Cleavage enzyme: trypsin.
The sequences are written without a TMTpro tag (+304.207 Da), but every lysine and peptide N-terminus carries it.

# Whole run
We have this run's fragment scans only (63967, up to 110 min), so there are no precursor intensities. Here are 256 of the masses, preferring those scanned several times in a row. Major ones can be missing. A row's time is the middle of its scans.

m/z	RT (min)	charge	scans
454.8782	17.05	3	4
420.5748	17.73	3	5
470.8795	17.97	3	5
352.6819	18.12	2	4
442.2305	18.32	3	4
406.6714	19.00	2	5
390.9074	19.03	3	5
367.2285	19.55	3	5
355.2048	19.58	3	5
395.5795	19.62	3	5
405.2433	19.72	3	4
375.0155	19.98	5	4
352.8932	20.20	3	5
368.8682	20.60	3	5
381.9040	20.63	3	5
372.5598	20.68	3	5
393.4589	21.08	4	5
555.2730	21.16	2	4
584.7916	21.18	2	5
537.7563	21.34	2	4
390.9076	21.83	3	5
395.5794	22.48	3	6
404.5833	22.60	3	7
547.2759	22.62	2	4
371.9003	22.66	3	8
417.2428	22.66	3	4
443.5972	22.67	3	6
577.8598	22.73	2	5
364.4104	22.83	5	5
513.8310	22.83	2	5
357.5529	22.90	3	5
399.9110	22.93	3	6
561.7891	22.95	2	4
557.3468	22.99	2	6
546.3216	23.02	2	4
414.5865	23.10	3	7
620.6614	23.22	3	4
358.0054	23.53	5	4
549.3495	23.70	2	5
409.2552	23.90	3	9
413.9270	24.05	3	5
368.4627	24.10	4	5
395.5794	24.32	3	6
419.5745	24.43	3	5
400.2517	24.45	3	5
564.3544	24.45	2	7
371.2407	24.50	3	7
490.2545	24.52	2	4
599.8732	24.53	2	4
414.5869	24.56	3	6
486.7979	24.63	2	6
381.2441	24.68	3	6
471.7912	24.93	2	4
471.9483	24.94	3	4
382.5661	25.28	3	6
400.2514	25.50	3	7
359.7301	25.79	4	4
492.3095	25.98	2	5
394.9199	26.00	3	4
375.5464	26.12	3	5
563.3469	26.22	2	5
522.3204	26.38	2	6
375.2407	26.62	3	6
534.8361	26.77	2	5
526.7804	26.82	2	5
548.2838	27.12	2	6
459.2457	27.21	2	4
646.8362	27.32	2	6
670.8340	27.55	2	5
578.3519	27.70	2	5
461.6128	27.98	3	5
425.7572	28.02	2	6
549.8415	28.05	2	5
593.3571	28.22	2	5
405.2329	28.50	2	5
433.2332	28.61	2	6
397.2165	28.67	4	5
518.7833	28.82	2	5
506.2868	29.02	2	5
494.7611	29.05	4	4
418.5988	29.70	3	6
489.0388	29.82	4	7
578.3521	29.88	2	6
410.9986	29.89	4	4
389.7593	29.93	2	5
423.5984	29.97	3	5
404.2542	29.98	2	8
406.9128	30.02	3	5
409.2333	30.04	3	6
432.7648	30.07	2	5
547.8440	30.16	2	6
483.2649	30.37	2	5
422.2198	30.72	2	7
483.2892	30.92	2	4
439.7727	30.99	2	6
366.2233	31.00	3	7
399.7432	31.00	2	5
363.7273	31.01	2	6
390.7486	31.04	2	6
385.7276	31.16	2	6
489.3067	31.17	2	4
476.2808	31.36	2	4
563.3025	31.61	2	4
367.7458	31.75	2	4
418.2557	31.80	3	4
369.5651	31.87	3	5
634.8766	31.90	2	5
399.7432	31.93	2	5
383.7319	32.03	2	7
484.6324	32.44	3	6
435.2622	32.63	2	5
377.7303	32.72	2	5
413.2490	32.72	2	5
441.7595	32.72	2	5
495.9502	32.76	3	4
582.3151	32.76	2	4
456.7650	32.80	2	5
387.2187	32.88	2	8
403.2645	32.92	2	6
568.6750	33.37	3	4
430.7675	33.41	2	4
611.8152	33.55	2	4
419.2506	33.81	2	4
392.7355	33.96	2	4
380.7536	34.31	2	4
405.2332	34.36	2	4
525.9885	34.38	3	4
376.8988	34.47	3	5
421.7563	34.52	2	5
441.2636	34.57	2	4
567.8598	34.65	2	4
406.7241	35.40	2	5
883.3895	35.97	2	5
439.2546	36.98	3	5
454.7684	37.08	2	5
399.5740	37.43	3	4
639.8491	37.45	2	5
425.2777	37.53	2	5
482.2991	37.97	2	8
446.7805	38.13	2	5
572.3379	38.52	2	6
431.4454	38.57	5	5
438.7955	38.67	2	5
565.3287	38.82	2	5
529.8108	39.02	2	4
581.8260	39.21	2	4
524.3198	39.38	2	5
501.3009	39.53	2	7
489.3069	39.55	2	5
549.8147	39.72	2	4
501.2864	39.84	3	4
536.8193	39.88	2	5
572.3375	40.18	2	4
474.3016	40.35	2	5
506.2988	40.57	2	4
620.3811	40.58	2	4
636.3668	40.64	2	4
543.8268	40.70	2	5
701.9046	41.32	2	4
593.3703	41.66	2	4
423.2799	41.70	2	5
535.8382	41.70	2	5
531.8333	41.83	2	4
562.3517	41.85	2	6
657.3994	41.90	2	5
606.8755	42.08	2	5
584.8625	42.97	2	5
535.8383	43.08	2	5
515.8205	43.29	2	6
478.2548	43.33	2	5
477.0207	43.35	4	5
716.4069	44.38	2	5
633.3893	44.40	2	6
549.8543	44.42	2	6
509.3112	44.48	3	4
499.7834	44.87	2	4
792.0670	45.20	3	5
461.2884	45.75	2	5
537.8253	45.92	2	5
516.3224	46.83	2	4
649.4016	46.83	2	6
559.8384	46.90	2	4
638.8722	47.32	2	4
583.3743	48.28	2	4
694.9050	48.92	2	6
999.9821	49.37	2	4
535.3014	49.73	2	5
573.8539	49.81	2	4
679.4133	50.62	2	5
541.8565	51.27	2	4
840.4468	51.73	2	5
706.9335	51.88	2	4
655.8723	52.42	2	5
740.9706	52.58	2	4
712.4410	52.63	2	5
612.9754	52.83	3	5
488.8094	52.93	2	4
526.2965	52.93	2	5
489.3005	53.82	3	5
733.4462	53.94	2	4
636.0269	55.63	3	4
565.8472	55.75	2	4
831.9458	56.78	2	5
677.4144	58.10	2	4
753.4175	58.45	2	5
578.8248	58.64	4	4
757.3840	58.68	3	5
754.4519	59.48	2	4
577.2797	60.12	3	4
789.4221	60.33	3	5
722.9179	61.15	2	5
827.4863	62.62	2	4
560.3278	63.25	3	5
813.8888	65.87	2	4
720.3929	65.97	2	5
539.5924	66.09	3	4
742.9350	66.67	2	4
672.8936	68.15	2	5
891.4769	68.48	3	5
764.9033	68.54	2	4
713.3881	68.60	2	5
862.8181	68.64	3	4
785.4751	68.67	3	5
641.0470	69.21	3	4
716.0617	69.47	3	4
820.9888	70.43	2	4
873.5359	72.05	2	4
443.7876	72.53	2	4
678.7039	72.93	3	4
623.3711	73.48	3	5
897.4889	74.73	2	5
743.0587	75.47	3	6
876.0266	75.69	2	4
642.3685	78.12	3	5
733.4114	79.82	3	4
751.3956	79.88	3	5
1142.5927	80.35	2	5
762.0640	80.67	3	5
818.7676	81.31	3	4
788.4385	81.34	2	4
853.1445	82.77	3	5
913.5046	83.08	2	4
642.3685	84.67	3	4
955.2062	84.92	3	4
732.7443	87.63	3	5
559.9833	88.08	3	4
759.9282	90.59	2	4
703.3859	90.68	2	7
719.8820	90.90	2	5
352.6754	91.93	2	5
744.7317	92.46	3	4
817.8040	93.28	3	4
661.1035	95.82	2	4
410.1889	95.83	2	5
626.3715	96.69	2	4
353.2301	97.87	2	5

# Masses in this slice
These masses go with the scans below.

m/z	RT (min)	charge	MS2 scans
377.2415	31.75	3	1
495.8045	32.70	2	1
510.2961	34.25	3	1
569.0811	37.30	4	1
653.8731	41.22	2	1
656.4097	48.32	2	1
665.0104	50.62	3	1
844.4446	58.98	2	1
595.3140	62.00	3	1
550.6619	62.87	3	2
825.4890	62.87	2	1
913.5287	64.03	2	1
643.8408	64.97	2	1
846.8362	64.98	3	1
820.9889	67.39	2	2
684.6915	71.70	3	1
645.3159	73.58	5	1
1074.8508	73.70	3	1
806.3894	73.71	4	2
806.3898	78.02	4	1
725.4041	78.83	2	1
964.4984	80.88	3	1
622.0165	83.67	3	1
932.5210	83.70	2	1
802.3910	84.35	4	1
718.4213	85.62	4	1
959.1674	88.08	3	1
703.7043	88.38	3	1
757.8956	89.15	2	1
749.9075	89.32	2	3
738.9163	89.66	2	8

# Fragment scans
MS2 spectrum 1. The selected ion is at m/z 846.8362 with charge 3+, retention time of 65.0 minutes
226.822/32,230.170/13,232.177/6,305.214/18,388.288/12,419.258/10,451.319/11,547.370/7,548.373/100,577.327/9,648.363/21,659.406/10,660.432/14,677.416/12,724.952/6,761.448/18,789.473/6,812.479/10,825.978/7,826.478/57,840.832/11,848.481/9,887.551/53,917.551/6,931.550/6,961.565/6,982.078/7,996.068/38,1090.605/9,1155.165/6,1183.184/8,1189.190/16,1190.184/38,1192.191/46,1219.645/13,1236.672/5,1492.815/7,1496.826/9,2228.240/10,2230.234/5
Peak identities: 451.319: y1 +K, 548.373: y2 +P, 677.416: y3 +E, 887.551: y5 +PL, 660.432: y6++ +K, 724.952: y7++ +E, 789.473: y8++ +E, 419.258: b1 +N, 577.327: b3 +GT, 648.363: b4 +A, 761.448: b5 +I, 848.481: b6 +S, 961.565: b7 +L, 1090.605: b8 +E, 1219.645: b9 +E, 826.478: b10++ +K, 931.550: b12++ +PL, 996.068: b13++ +E, 659.406: y3-H2O, 840.832: prec-H2O+++, 305.214: cleaved tag
Possible peptides:
1) NGTAISLEEKPLEPK: 99%

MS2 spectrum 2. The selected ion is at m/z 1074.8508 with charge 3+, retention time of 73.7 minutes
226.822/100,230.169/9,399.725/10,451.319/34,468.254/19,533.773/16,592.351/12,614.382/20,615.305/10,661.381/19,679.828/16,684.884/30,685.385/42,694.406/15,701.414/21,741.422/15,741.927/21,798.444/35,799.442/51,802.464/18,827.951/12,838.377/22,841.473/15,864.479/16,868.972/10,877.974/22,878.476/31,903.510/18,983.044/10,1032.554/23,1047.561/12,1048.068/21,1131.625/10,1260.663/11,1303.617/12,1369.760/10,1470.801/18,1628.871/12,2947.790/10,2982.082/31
Peak identities: 451.319: y1 +K, 694.406: y3 +NE, 841.473: y4 +F, 1303.617: y8, 661.381: b4, 798.444: b5 +H, 399.725: b5++, 468.254: b6++ +H, 533.773: b7++ +M, 615.305: b8++ +Y, 679.828: b9++ +E, 838.377: b12-H2O++
Possible peptides:
1) DAGIHHMYEM[Oxidation]STLIDDTMFNEK: 85%
Probable second peptide in the scan: MSKVEADLNGTPIEVETTSYK/3 at m/z 1075.58, with 614.382: y2, 701.414: y3, 802.464: y4, 903.510: y5, 1032.554: y6, 1131.625: y7, 1260.663: y8, 1369.760: b7, 1470.801: y10, 1628.871: y12

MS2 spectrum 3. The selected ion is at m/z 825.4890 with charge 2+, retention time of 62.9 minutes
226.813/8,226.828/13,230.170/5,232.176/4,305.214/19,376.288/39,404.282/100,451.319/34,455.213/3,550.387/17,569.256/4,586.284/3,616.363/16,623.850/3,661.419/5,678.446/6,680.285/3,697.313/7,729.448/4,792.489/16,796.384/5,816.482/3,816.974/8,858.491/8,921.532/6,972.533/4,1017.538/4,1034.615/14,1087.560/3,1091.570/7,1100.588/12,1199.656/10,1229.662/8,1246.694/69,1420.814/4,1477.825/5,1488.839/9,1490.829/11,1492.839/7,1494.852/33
Peak identities: 451.319: y1 +K, 550.387: y2 +V, 678.446: y3 +Q, 792.489: y4 +N, 921.532: y5 +E, 1034.615: y6 +L, 1246.694: y8 +PD, 623.850: y8++, 404.282: b1 +V, 616.363: b3 +PD, 729.448: b4 +L, 858.491: b5 +E, 972.533: b6 +N, 1100.588: b7 +Q, 1199.656: b8 +V, 661.419: y3-NH3, 1229.662: y8-NH3, 376.288: a1, 816.482: prec-H2O++, 816.974: prec-NH3++, 455.213: int PDLE, 569.256: int PDLEN, 697.313: int PDLENQ, 305.214: cleaved tag
Possible peptides:
1) VPDLENQVK: 99%

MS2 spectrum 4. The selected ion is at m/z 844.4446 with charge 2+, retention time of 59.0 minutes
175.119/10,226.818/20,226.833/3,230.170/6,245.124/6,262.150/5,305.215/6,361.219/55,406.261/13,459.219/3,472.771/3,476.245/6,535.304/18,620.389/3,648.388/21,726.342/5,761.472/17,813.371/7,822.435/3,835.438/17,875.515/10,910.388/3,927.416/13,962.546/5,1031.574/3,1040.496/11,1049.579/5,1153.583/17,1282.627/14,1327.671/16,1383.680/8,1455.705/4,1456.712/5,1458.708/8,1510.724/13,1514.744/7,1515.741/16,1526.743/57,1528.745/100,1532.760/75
Peak identities: 175.119: y1 +R, 262.150: y2 +S, 361.219: y3 +V, 476.245: y4 +D, 726.342: y6 +SY, 813.371: y7 +S, 927.416: y8 +N, 1040.496: y9 +L, 1153.583: y10 +L, 1282.627: y11 +E, 406.261: b1 +T, 535.304: b2 +E, 648.388: b3 +L, 761.472: b4 +L, 875.515: b5 +N, 962.546: b6 +S, 1049.579: b7 +S, 1327.671: b9 +YD, 245.124: y2-NH3, 459.219: y4-NH3, 910.388: y8-NH3, 1031.574: b7-H2O, 620.389: a3, 835.438: prec-H2O++, 305.215: cleaved tag
Possible peptides:
1) TELLNSSYDVSR: 99%

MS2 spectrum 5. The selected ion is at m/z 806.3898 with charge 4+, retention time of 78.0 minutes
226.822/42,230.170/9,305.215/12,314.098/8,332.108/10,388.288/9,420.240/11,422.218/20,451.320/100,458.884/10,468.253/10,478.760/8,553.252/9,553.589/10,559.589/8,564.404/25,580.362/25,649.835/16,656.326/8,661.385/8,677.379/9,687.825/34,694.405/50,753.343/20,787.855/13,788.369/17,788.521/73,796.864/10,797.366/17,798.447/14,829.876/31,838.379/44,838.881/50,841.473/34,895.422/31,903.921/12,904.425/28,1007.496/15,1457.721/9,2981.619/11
The same neutral mass as scan 2, in a different charge state, but 4 min later. A modification may sit on another residue here, which would move the fragments between the two sites. The peaks in common include that scan's b4, b5, b6++, y1, y3 and y4.
Peak identities: 451.320: y1 +K, 580.362: y2 +E, 694.405: y3 +N, 841.473: y4 +F, 420.240: b1 +D, 661.385: b4 +AGI, 798.447: b5 +H, 468.253: b6++ +H, 687.825: b9++ +M[Oxidation]YE, 458.884: b9+++, 753.343: b10++ +M, 796.864: b11++ +S, 903.921: b13++ +TL, 677.379: y3-NH3, 787.855: b11-H2O++, 838.379: b12-H2O++, 314.098: int DDT-H2O, 332.108: int DDT, 305.215: cleaved tag, 797.366: b11++ 13C, 838.881: b12-H2O++ 13C
Possible peptides:
1) DAGIHHM[Oxidation]YEMSTLIDDTMFNEK: 95%

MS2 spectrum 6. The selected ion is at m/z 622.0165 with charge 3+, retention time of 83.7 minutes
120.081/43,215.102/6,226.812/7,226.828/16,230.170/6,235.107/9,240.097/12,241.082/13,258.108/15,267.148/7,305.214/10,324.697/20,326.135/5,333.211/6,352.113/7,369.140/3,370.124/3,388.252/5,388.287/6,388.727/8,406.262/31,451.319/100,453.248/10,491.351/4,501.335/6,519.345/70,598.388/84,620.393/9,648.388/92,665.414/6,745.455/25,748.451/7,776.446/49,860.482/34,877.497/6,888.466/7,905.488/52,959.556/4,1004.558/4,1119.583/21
Peak identities: 451.319: y1 +K, 598.388: y2 +F, 745.455: y3 +F, 860.482: y4 +D, 959.556: y5 +V, 406.262: b1 +T, 519.345: b2 +L, 648.388: b3 +E, 776.446: b4 +Q, 905.488: b5 +E, 1004.558: b6 +V, 1119.583: b7 +D, 501.335: b2-H2O, 888.466: b5-NH3, 491.351: a2, 620.393: a3, 748.451: a4, 877.497: a5, 215.102: int VD, 240.097: int EQ-H2O, 258.108: int EQ, 120.081: imm. F, 305.214: cleaved tag
Possible peptides:
1) TLEQEVDFFK: 99%

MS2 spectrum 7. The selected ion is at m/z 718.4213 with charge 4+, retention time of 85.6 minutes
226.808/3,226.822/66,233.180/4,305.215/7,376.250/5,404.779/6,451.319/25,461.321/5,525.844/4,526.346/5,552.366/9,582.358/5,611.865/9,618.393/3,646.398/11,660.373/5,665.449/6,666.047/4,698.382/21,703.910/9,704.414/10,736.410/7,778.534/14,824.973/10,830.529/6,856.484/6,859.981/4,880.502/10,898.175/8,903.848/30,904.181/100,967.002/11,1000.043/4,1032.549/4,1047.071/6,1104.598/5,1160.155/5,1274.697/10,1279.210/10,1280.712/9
Peak identities: 451.319: y1 +K, 552.366: y2 +T, 665.449: y3 +L, 778.534: y4 +I, 646.398: y8++, 703.910: y9++ +D, 824.973: y11++ +LE, 376.250: b1 +A, 404.779: b2++ +K, 461.321: b3++ +I, 525.844: b4++ +E, 611.865: b6++ +GD, 1047.071: b13++, 698.382: b13+++, 1160.155: b15++ +IL, 967.002: y14-NH3++, 859.981: b10-NH3++, 305.215: cleaved tag, 704.414: y9++ 13C
Possible peptides:
1) AKIEGDLEDRIEDILTK: 99%

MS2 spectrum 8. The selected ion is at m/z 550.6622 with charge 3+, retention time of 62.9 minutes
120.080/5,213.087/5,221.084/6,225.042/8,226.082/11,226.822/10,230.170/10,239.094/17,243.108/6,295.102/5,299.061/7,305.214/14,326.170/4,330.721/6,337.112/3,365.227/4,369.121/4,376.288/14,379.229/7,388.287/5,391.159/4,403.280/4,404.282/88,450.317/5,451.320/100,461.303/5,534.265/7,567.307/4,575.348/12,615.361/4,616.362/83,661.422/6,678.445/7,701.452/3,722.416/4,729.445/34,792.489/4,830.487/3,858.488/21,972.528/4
Same neutral mass as scan 3, in a different charge state and at about the same time. Shared peaks include scan 3's b1, b3, b4, b5, b6, y1, y3 and y4.
Peak identities: 451.320: y1 +K, 678.445: y3 +QV, 792.489: y4 +N, 404.282: b1 +V, 616.362: b3 +PD, 729.445: b4 +L, 858.488: b5 +E, 972.528: b6 +N, 661.422: y3-NH3, 376.288: a1, 701.452: a4, 830.487: a5, 213.087: int PD, 243.108: int NQ, 326.170: int PDL, 305.214: cleaved tag
Possible peptides:
1) VPDLENQVK: 99%

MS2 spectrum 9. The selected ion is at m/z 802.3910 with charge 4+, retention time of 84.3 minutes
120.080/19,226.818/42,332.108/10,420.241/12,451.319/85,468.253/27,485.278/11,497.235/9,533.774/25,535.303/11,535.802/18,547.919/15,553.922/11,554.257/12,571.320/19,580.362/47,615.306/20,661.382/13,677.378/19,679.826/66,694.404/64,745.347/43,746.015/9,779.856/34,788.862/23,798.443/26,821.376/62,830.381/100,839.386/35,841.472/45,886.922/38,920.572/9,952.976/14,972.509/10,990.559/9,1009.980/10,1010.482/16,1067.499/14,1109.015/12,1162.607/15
Relative to scan 5, the neutral mass is about 16.00 Da lighter. Recurring here: scan 5's b1, b4, b5, b6++, y1, y2, y3 and y4. Moved by the same mass, divided by the ion's charge: that scan's b9++ to 679.826, b10++ to 745.347, b11++ to 788.862.
Peak identities: 451.319: y1 +K, 580.362: y2 +E, 694.404: y3 +N, 841.472: y4 +F, 972.509: y5 +M, 420.241: b1 +D, 661.382: b4 +AGI, 798.443: b5 +H, 468.253: b6++ +H, 533.774: b7++ +M, 615.306: b8++ +Y, 679.826: b9++ +E, 745.347: b10++ +M, 497.235: b10+++, 788.862: b11++ +S, 839.386: b12++ +T, 1009.980: b15++ +LID, 1067.499: b16++ +D, 677.378: y3-NH3, 779.856: b11-H2O++, 830.381: b12-H2O++, 886.922: b13-H2O++, 1109.015: b17-H2O++, 332.108: int DDT, 120.080: imm. F, 1010.482: b15++ 13C
Possible peptides:
1) DAGIHHMYEMSTLIDDTMFNEK: 99%

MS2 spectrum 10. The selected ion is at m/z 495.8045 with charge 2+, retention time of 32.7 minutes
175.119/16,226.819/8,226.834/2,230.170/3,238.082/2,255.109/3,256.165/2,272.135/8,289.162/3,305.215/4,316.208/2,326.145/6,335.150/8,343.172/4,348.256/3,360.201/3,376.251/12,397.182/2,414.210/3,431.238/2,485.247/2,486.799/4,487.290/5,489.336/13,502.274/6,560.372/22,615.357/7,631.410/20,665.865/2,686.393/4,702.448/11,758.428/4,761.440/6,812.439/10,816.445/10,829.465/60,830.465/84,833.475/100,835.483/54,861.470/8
Peak identities: 175.119: y1 +R, 289.162: y2 +N, 360.201: y3 +A, 431.238: y4 +A, 502.274: y5 +A, 615.357: y6 +I, 376.251: b1 +A, 489.336: b2 +I, 560.372: b3 +A, 631.410: b4 +A, 702.448: b5 +A, 272.135: y2-NH3, 343.172: y3-NH3, 414.210: y4-NH3, 485.247: y5-NH3, 348.256: a1, 486.799: prec-H2O++, 487.290: prec-NH3++, 256.165: int IAA, 305.215: cleaved tag
Possible peptides:
1) AIAAANR: 99%

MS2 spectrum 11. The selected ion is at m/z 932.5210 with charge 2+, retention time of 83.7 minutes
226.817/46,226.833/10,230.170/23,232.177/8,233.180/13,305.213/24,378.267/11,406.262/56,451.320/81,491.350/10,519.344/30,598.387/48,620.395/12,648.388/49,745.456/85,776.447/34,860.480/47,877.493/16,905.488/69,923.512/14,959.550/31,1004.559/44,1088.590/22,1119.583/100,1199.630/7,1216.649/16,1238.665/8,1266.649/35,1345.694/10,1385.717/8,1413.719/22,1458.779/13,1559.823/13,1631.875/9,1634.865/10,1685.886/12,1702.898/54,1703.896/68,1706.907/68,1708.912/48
The same neutral mass as scan 6, at another charge and at about the same time. Recurring here: that scan's b5, b6, b7, y1, y2, y3, y4 and y5.
Peak identities: 451.320: y1 +K, 598.387: y2 +F, 745.456: y3 +F, 860.480: y4 +D, 959.550: y5 +V, 1088.590: y6 +E, 1216.649: y7 +Q, 1345.694: y8 +E, 1458.779: y9 +L, 406.262: b1 +T, 519.344: b2 +L, 648.388: b3 +E, 776.447: b4 +Q, 905.488: b5 +E, 1004.559: b6 +V, 1119.583: b7 +D, 1266.649: b8 +F, 1413.719: b9 +F, 1199.630: y7-NH3, 378.267: a1, 491.350: a2, 620.395: a3, 877.493: a5, 1238.665: a8, 1385.717: a9, 923.512: prec-H2O++, 305.213: cleaved tag
Possible peptides:
1) TLEQEVDFFK: 99%

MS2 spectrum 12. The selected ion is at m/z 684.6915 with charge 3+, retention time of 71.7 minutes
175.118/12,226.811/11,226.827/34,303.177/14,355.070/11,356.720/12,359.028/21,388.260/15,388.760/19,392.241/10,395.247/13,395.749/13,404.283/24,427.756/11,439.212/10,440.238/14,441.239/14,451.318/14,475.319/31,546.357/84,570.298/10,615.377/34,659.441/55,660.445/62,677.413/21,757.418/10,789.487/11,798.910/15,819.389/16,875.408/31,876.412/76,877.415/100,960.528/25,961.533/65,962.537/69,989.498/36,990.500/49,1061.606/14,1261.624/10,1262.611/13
Peak identities: 451.318: y1 +K, 677.413: y3 +PE, 395.749: y4++ +L, 392.241: b1 +S, 757.418: b4 +FFA
Possible peptides:
1) SFFAEDM[Oxidation]NLPEK: 90%

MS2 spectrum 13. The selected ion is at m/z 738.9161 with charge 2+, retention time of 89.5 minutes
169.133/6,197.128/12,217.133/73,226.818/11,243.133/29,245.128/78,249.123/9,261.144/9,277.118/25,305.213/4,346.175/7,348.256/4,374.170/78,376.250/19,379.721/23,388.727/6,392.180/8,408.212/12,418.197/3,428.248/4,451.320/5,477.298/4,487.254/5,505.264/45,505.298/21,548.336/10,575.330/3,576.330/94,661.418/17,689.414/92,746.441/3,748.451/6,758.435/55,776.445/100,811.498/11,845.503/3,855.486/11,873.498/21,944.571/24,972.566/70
Peak identities: 261.144: y2 +EI, 408.212: y3 +F, 505.264: y4 +P, 376.250: b1 +A, 576.330: b3 +EA, 689.414: b4 +I, 776.445: b5 +S, 873.498: b6 +P, 972.566: b7 +V, 243.133: y2-H2O, 487.254: y4-H2O, 758.435: b5-H2O, 855.486: b6-H2O, 348.256: a1, 477.298: a2, 548.336: a3, 661.418: a4, 748.451: a5, 845.503: a6, 944.571: a7, 169.133: int PV-CO, 197.128: int PV, 217.133: int PF-CO, 245.128: int PF, 249.123: int FE-CO, 277.118: int FE, 374.170: int PFE, 305.213: cleaved tag
Possible peptides:
1) AEAISPVPFEI: 99%

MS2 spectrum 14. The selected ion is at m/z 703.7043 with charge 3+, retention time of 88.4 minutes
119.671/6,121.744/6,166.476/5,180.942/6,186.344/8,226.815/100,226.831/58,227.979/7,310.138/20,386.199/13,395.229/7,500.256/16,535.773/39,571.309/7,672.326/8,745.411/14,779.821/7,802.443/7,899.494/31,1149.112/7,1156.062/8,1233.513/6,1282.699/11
Peak identities: none
Possible peptides: no reliable match

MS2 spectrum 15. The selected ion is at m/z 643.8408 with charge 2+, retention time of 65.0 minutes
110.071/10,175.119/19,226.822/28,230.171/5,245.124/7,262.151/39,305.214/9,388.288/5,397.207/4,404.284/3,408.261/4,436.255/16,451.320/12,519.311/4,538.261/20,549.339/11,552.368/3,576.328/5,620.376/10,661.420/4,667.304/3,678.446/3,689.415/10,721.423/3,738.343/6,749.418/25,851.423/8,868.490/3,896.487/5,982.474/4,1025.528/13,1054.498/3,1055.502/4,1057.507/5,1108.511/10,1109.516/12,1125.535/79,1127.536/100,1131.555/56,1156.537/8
Peak identities: 175.119: y1 +R, 262.151: y2 +S, 538.261: y4 +FE, 667.304: y5 +E, 738.343: y6 +A, 851.423: y7 +I, 436.255: b1 +M, 549.339: b2 +I, 620.376: b3 +A, 749.418: b4 +E, 896.487: b5 +F, 1025.528: b6 +E, 245.124: y2-NH3, 408.261: a1, 721.423: a4, 868.490: a5, 305.214: cleaved tag
Possible peptides:
1) MIAEFESR: 99%

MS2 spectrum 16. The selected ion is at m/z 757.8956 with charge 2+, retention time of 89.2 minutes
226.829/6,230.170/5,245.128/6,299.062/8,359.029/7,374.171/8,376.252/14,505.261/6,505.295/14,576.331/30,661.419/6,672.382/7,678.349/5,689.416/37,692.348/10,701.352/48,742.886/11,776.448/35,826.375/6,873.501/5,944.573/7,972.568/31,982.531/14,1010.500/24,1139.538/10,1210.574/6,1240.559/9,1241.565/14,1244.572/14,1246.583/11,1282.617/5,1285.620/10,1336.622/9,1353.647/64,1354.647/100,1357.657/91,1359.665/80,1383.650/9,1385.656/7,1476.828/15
Compared with scan 13, this peptide measures about 37.96 Da heavier. Recurring here: scan 13's b1, b3, b4, b5, b6 and b7.
Peak identities: 826.375: y7, 1010.500: y9 +AI, 1139.538: y10 +E, 376.252: b1 +A, 505.295: b2 +E, 576.331: b3 +A, 689.416: b4 +I, 776.448: b5 +S, 873.501: b6 +P, 972.568: b7 +V, 661.419: a4, 944.573: a7
Possible peptides:
1) AEAISPVPFEI and a potassium ion in place of a proton (+37.956 Da), position not fixed by the fragments: 90%

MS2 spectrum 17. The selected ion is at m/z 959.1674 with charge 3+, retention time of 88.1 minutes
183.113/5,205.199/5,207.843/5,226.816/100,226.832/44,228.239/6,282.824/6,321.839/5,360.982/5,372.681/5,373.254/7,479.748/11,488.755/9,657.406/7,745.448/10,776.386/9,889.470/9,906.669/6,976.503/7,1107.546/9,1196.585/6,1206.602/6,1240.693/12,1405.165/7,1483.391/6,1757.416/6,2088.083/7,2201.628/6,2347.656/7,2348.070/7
Peak identities: 373.254: y3 +VVR, 657.406: y6 +GNI, 1240.693: y12, 776.386: b5, 889.470: b6 +I, 976.503: b7 +S, 1107.546: b8 +M, 1206.602: b9 +V
Possible peptides:
1) NANDGISMVQTAEGGLNEIGNIVVR: 90%

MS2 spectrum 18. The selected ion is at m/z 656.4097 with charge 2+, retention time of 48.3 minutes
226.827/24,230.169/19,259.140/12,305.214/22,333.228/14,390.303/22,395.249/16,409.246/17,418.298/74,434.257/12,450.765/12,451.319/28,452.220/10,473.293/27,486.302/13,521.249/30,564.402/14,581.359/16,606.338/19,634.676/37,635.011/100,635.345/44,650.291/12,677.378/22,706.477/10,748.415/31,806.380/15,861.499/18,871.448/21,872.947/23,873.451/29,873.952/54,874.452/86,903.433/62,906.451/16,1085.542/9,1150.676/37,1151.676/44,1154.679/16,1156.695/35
Peak identities: 451.319: y1 +K, 564.402: y2 +L, 706.477: y4 +AA, 434.257: b1 +E, 606.338: b3 +TA, 677.378: b4 +A, 748.415: b5 +A, 861.499: b6 +L, 305.214: cleaved tag
Possible peptides:
1) ETAAALK: 90%
Probable second peptide in the scan: IRNEM[Oxidation]VPGVEGGMTR/3 at m/z 656.01, with 521.249: y5, 650.291: y6, 806.380: y8, 903.433: y9

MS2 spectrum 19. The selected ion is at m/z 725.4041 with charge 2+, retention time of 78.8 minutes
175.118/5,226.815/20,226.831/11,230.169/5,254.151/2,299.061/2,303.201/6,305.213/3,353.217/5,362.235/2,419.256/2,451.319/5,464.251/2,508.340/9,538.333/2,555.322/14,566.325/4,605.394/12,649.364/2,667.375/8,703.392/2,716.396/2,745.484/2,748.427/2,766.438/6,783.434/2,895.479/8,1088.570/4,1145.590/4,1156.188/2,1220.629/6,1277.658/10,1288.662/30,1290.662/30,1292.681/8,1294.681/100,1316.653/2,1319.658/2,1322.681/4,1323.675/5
Peak identities: 175.118: y1 +R, 555.322: y5, 783.434: y7 +VE, 1088.570: y10 +GFT, 362.235: b1 +G, 419.256: b2 +G, 566.325: b3 +F, 667.375: b4 +T, 766.438: b5 +V, 895.479: b6 +E, 649.364: b4-H2O, 748.427: b5-H2O, 538.333: a3, 716.396: prec-H2O++, 305.213: cleaved tag
Possible peptides:
1) GGFTVELN[Ammonia-loss]GIR: 70%

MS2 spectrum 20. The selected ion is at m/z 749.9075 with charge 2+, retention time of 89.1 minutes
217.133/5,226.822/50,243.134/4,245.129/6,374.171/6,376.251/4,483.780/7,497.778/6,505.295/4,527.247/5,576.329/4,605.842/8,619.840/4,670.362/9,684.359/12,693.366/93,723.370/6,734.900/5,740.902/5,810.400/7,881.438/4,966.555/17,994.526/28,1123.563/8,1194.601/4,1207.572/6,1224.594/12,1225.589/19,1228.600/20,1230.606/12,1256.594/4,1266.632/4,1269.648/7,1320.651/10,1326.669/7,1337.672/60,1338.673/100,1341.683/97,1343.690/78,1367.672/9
Peak identities: 527.247: y4, 723.370: y6 +PV, 810.400: y7 +S, 994.526: y9 +AI, 1123.563: y10 +E, 376.251: b1 +A, 505.295: b2 +E, 576.329: b3 +A, 740.902: prec-H2O++
Possible peptides:
1) AEAISPVPFEI with a sodium ion in place of a proton (+21.982 Da) (unlocalised): 40%

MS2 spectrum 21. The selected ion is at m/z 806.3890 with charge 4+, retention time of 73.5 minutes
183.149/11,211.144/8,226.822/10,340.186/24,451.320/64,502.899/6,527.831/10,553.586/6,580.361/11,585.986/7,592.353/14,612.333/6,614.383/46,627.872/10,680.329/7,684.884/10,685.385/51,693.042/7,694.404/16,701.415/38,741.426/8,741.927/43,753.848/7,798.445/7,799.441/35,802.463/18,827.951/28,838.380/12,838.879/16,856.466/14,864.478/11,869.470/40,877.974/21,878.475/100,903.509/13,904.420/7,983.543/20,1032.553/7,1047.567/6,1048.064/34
Peak identities: 451.320: y1 +K, 580.361: y2 +E, 694.404: y3 +N, 798.445: b5
Possible peptides:
1) DAGIHHMYEMSTLIDDTM[Oxidation]FNEK: 25%
2) DAGIHHM[Oxidation]YEMSTLIDDTMFNEK: 20%
3) DAGIHHMYEM[Oxidation]STLIDDTMFNEK: 15%

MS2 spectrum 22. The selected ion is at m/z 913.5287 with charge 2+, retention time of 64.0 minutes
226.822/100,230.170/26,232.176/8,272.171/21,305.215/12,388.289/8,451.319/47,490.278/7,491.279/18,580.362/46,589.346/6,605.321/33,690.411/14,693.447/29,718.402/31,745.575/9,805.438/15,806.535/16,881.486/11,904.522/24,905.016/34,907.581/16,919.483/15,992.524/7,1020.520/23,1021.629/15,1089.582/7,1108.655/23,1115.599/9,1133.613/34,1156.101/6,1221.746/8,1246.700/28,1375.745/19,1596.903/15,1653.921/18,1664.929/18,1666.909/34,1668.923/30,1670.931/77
Peak identities: 451.319: y1 +K, 580.362: y2 +E, 693.447: y3 +I, 806.535: y4 +L, 907.581: y5 +T, 1021.629: y6 +N, 1108.655: y7 +S, 1221.746: y8 +L, 491.279: b2 +GE, 605.321: b3 +N, 718.402: b4 +L, 805.438: b5 +S, 919.483: b6 +N, 1020.520: b7 +T, 1133.613: b8 +L, 1246.700: b9 +I, 1375.745: b10 +E, 1115.599: b8-H2O, 690.411: a4, 904.522: prec-H2O++, 905.016: prec-NH3++, 305.215: cleaved tag
Possible peptides:
1) GENLSNTLIEK: 99%

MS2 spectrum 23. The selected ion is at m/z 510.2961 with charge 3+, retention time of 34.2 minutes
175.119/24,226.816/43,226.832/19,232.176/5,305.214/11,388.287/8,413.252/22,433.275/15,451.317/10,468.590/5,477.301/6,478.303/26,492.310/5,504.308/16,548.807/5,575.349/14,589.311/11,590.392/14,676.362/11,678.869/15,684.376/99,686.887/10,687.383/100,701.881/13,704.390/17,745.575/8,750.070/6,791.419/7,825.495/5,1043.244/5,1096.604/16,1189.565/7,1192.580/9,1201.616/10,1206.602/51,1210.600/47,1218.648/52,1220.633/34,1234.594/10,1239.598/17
Peak identities: 175.119: y1 +R, 825.495: y4 +SMK, 413.252: y4++, 1096.604: y7 +AAE, 548.807: y7++, 433.275: b1 +Q, 504.308: b2 +A, 575.349: b3 +A, 704.390: b4 +E, 791.419: b5 +S, 590.392: y2-NH3, 305.214: cleaved tag
Possible peptides:
1) QAAESMKR: 99%

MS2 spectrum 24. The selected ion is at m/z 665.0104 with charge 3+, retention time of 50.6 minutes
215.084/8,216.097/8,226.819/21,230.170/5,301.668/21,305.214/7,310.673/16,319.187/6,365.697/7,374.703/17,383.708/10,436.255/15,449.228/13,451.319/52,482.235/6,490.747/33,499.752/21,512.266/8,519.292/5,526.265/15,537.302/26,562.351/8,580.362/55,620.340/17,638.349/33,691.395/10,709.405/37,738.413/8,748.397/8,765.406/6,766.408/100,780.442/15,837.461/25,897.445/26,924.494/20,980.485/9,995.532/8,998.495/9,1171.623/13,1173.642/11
Peak identities: 451.319: y1 +K, 580.362: y2 +E, 709.405: y3 +E, 780.442: y4 +A, 837.461: y5 +G, 924.494: y6 +S, 995.532: y7 +A, 436.255: b1 +M, 537.302: b2 +T, 638.349: b3 +T, 766.408: b4 +Q, 897.445: b5 +M, 998.495: b6 +T, 562.351: y2-H2O, 691.395: y3-H2O, 519.292: b2-H2O, 620.340: b3-H2O, 748.397: b4-H2O, 980.485: b6-H2O, 738.413: a4, 216.097: int ASG, 305.214: cleaved tag
Possible peptides:
1) MTTQMTASGAEEK: 99%

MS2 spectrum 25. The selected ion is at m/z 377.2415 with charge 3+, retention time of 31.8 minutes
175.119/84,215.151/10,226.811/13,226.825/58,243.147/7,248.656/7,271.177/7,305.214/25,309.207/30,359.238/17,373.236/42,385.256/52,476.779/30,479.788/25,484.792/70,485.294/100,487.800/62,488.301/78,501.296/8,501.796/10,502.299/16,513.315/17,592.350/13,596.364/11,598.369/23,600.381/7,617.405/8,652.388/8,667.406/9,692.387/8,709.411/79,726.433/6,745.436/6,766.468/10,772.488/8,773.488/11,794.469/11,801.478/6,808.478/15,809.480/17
Peak identities: 175.119: y1 +R, 385.256: y3 +PL, 513.315: y4 +Q, 726.433: y6 +GR, 617.405: b3 +VGR, 309.207: b3++, 373.236: b4++ +Q, 271.177: y2-NH3, 652.388: y5-NH3, 709.411: y6-NH3, 600.381: b3-NH3, 305.214: cleaved tag
Possible peptides:
1) VGRQPLR: 95%

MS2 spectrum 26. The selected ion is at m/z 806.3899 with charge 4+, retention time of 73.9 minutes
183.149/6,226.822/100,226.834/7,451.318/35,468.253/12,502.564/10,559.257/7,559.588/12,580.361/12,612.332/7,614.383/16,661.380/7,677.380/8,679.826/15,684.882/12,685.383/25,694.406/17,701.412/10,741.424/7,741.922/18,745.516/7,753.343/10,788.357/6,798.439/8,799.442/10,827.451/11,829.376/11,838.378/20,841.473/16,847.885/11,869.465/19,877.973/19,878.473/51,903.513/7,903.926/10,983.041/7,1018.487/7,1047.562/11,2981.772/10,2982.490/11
The same neutral mass as scan 2, at another charge and at about the same time. Shared peaks include scan 2's b4, b5, b6++, b9++, y1, y3 and y4.
Peak identities: 451.318: y1 +K, 580.361: y2 +E, 694.406: y3 +N, 841.473: y4 +F, 661.380: b4, 798.439: b5 +H, 468.253: b6++ +H, 679.826: b9++ +MYE, 753.343: b10++ +M[Oxidation], 502.564: b10+++, 903.926: b13++ +STL, 677.380: y3-NH3, 838.378: b12-H2O++
Possible peptides:
1) DAGIHHMYEM[Oxidation]STLIDDTMFNEK: 85%

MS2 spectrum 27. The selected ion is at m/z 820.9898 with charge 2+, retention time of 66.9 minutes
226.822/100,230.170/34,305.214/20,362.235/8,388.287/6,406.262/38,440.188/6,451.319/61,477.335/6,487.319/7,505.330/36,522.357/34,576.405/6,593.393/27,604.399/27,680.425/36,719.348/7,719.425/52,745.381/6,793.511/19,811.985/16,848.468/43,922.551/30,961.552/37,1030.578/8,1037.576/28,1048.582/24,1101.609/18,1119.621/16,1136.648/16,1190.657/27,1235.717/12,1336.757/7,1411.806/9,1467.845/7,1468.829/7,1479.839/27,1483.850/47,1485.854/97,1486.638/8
Peak identities: 451.319: y1 +K, 522.357: y2 +A, 593.393: y3 +A, 680.425: y4 +S, 793.511: y5 +L, 922.551: y6 +E, 1037.576: y7 +D, 1136.648: y8 +V, 1235.717: y9 +V, 406.262: b1 +T, 505.330: b2 +V, 604.399: b3 +V, 719.425: b4 +D, 848.468: b5 +E, 961.552: b6 +L, 1048.582: b7 +S, 1119.621: b8 +A, 1190.657: b9 +A, 487.319: b2-H2O, 1030.578: b7-H2O, 1101.609: b8-H2O, 477.335: a2, 576.405: a3, 811.985: prec-H2O++, 305.214: cleaved tag
Possible peptides:
1) TVVDELSAAK: 99%

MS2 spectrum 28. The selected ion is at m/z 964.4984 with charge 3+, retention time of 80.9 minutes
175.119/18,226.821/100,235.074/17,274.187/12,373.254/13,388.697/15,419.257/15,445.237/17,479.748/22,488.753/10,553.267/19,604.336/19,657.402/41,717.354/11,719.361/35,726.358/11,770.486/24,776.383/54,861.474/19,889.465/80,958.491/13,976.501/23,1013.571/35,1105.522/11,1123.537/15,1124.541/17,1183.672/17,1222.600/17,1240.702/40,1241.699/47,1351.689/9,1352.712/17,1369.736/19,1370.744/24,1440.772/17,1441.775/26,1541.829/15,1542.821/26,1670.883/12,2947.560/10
Relative to scan 17, this peptide measures about 15.99 Da heavier. The peaks in common include scan 17's b5, b6, b7, y3, y6 and y12. Shifted by that mass: scan 17's b8 to 1123.537, b9 to 1222.600.
Peak identities: 175.119: y1 +R, 274.187: y2 +V, 373.254: y3 +V, 657.402: y6 +GNI, 770.486: y7 +I, 1013.571: y9 +NE, 1183.672: y11 +GL, 1240.702: y12 +G, 1369.736: y13 +E, 1440.772: y14 +A, 1541.829: y15 +T, 958.491: y18++ +M[Oxidation]VQ, 419.257: b1 +N, 604.336: b3 +AN, 719.361: b4 +D, 776.383: b5 +G, 889.465: b6 +I, 976.501: b7 +S, 1123.537: b8 +M[Oxidation], 1222.600: b9 +V, 1352.712: y13-NH3, 1105.522: b8-H2O, 861.474: a6, 235.074: int SM[Oxidation], 1124.541: b8 13C, 1241.699: y12 13C, 1370.744: y13 13C, 1441.775: y14 13C, 1542.821: y15 13C
Possible peptides:
1) NANDGISM[Oxidation]VQTAEGGLNEIGNIVVR: 99%

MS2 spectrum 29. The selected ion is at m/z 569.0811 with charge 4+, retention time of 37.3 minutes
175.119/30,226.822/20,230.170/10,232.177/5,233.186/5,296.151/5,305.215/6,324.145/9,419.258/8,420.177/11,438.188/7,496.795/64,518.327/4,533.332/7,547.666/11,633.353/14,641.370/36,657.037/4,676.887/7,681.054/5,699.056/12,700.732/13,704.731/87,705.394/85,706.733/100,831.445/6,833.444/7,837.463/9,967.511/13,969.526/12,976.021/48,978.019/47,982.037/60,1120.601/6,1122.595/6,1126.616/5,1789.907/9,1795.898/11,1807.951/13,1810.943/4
Peak identities: 175.119: y1 +R, 496.795: y6++, 419.258: b1 +N, 518.327: b2 +V, 633.353: b3 +D, 533.332: b4++ +K, 641.370: b6++ +TD, 676.887: b7++ +A, 305.215: cleaved tag
Possible peptides:
1) NVDKTDAAQKDR: 99%

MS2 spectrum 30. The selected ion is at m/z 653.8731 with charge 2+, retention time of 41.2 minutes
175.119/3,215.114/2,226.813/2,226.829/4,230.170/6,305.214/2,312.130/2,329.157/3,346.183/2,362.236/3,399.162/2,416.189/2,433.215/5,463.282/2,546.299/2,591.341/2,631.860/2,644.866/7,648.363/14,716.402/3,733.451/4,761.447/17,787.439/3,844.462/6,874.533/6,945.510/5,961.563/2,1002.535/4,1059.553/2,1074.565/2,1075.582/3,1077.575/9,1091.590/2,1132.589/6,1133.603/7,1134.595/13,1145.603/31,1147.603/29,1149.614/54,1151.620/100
Peak identities: 175.119: y1 +R, 346.183: y3 +NG, 433.215: y4 +S, 546.299: y5 +I, 716.402: y7 +GI, 787.439: y8 +A, 844.462: y9 +G, 945.510: y10 +T, 362.236: b1 +G, 463.282: b2 +T, 591.341: b4 +GA, 648.363: b5 +G, 761.447: b6 +I, 874.533: b7 +I, 961.563: b8 +S, 215.114: y2-NH3, 329.157: y3-NH3, 416.189: y4-NH3, 733.451: a6, 644.866: prec-H2O++, 305.214: cleaved tag
Possible peptides:
1) GTGAGIISNGR: 99%

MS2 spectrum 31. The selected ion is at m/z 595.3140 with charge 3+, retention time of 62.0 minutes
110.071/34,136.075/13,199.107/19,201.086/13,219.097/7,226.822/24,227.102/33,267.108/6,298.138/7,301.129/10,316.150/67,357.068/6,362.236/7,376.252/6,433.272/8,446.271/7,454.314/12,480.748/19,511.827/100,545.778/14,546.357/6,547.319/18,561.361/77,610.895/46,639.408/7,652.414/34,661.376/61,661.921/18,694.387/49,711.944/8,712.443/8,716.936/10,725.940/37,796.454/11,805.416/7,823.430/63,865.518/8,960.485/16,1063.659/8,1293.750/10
Peak identities: 446.271: y4, 547.319: y5 +T, 694.387: y6 +F, 823.430: y7 +E, 960.485: y8 +H, 480.748: y8++, 376.252: b1 +A, 433.272: b2 +G, 546.357: b3 +L, 661.376: b4 +D, 545.778: b7++ +YHE, 805.416: b12++, 110.071: imm. H, 136.075: imm. Y
Possible peptides:
1) AGLDYHEFTAVTR: 99%

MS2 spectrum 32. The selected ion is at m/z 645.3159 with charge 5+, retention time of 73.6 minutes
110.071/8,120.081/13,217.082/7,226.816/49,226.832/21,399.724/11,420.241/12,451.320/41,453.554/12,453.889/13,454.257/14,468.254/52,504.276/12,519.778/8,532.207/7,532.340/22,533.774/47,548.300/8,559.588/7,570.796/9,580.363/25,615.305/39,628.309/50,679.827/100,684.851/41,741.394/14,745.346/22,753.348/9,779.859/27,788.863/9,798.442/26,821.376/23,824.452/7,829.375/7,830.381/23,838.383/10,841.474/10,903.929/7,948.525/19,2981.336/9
The same neutral mass as scan 2, at another charge and at about the same time. A modification may sit on another residue here, which would move the fragments between the two sites. The peaks in common include scan 2's b5, b5++, b6++, b7++, b8++, b9++, y1 and y4.
Peak identities: 451.320: y1 +K, 580.363: y2 +E, 841.474: y4 +FN, 420.241: b1 +D, 548.300: b3 +AG, 798.442: b5 +IH, 399.724: b5++, 468.254: b6++ +H, 533.774: b7++ +M, 615.305: b8++ +Y, 679.827: b9++ +E, 453.554: b9+++, 745.346: b10++ +M, 788.863: b11++ +S, 824.452: y4-NH3, 779.859: b11-H2O++, 830.381: b12-H2O++, 217.082: int DT, 110.071: imm. H, 120.081: imm. F, 453.889: b9+++ 13C
Possible peptides:
1) DAGIHHMYEMSTLIDDTM[Oxidation]FNEK: 85%
2) DAGIHHMYEM[Oxidation]STLIDDTMFNEK: 10%

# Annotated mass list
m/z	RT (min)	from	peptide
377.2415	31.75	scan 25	VGRQPLR
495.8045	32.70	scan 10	AIAAANR
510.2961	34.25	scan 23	QAAESMKR
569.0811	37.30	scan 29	NVDKTDAAQKDR
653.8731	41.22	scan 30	GTGAGIISNGR
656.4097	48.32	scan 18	ETAAALK
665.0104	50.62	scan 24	MTTQMTASGAEEK
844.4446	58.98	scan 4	TELLNSSYDVSR
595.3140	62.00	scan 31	AGLDYHEFTAVTR
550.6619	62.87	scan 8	VPDLENQVK
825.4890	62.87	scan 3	VPDLENQVK
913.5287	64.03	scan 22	GENLSNTLIEK
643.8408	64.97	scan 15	MIAEFESR
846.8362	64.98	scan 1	NGTAISLEEKPLEPK
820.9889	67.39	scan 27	TVVDELSAAK
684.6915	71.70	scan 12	SFFAEDM[Oxidation]NLPEK
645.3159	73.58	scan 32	DAGIHHMYEMSTLIDDTM[Oxidation]FNEK (site uncertain)
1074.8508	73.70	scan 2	DAGIHHMYEM[Oxidation]STLIDDTMFNEK
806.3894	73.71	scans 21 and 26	DAGIHHMYEM[Oxidation]STLIDDTMFNEK
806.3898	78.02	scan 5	DAGIHHM[Oxidation]YEMSTLIDDTMFNEK
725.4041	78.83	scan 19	GGFTVELN[Ammonia-loss]GIR (uncertain)
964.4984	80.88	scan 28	NANDGISM[Oxidation]VQTAEGGLNEIGNIVVR
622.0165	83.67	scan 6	TLEQEVDFFK
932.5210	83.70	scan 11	TLEQEVDFFK
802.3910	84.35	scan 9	DAGIHHMYEMSTLIDDTMFNEK
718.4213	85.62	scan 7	AKIEGDLEDRIEDILTK
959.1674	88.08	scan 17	NANDGISMVQTAEGGLNEIGNIVVR
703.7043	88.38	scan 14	no label
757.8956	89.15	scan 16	AEAISPVPFEI and a potassium ion in place of a proton (+37.956 Da), position not fixed by the fragments
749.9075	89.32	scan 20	AEAISPVPFEI with a sodium ion in place of a proton (+21.982 Da) (unlocalised) (only a guess)
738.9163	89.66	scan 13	AEAISPVPFEI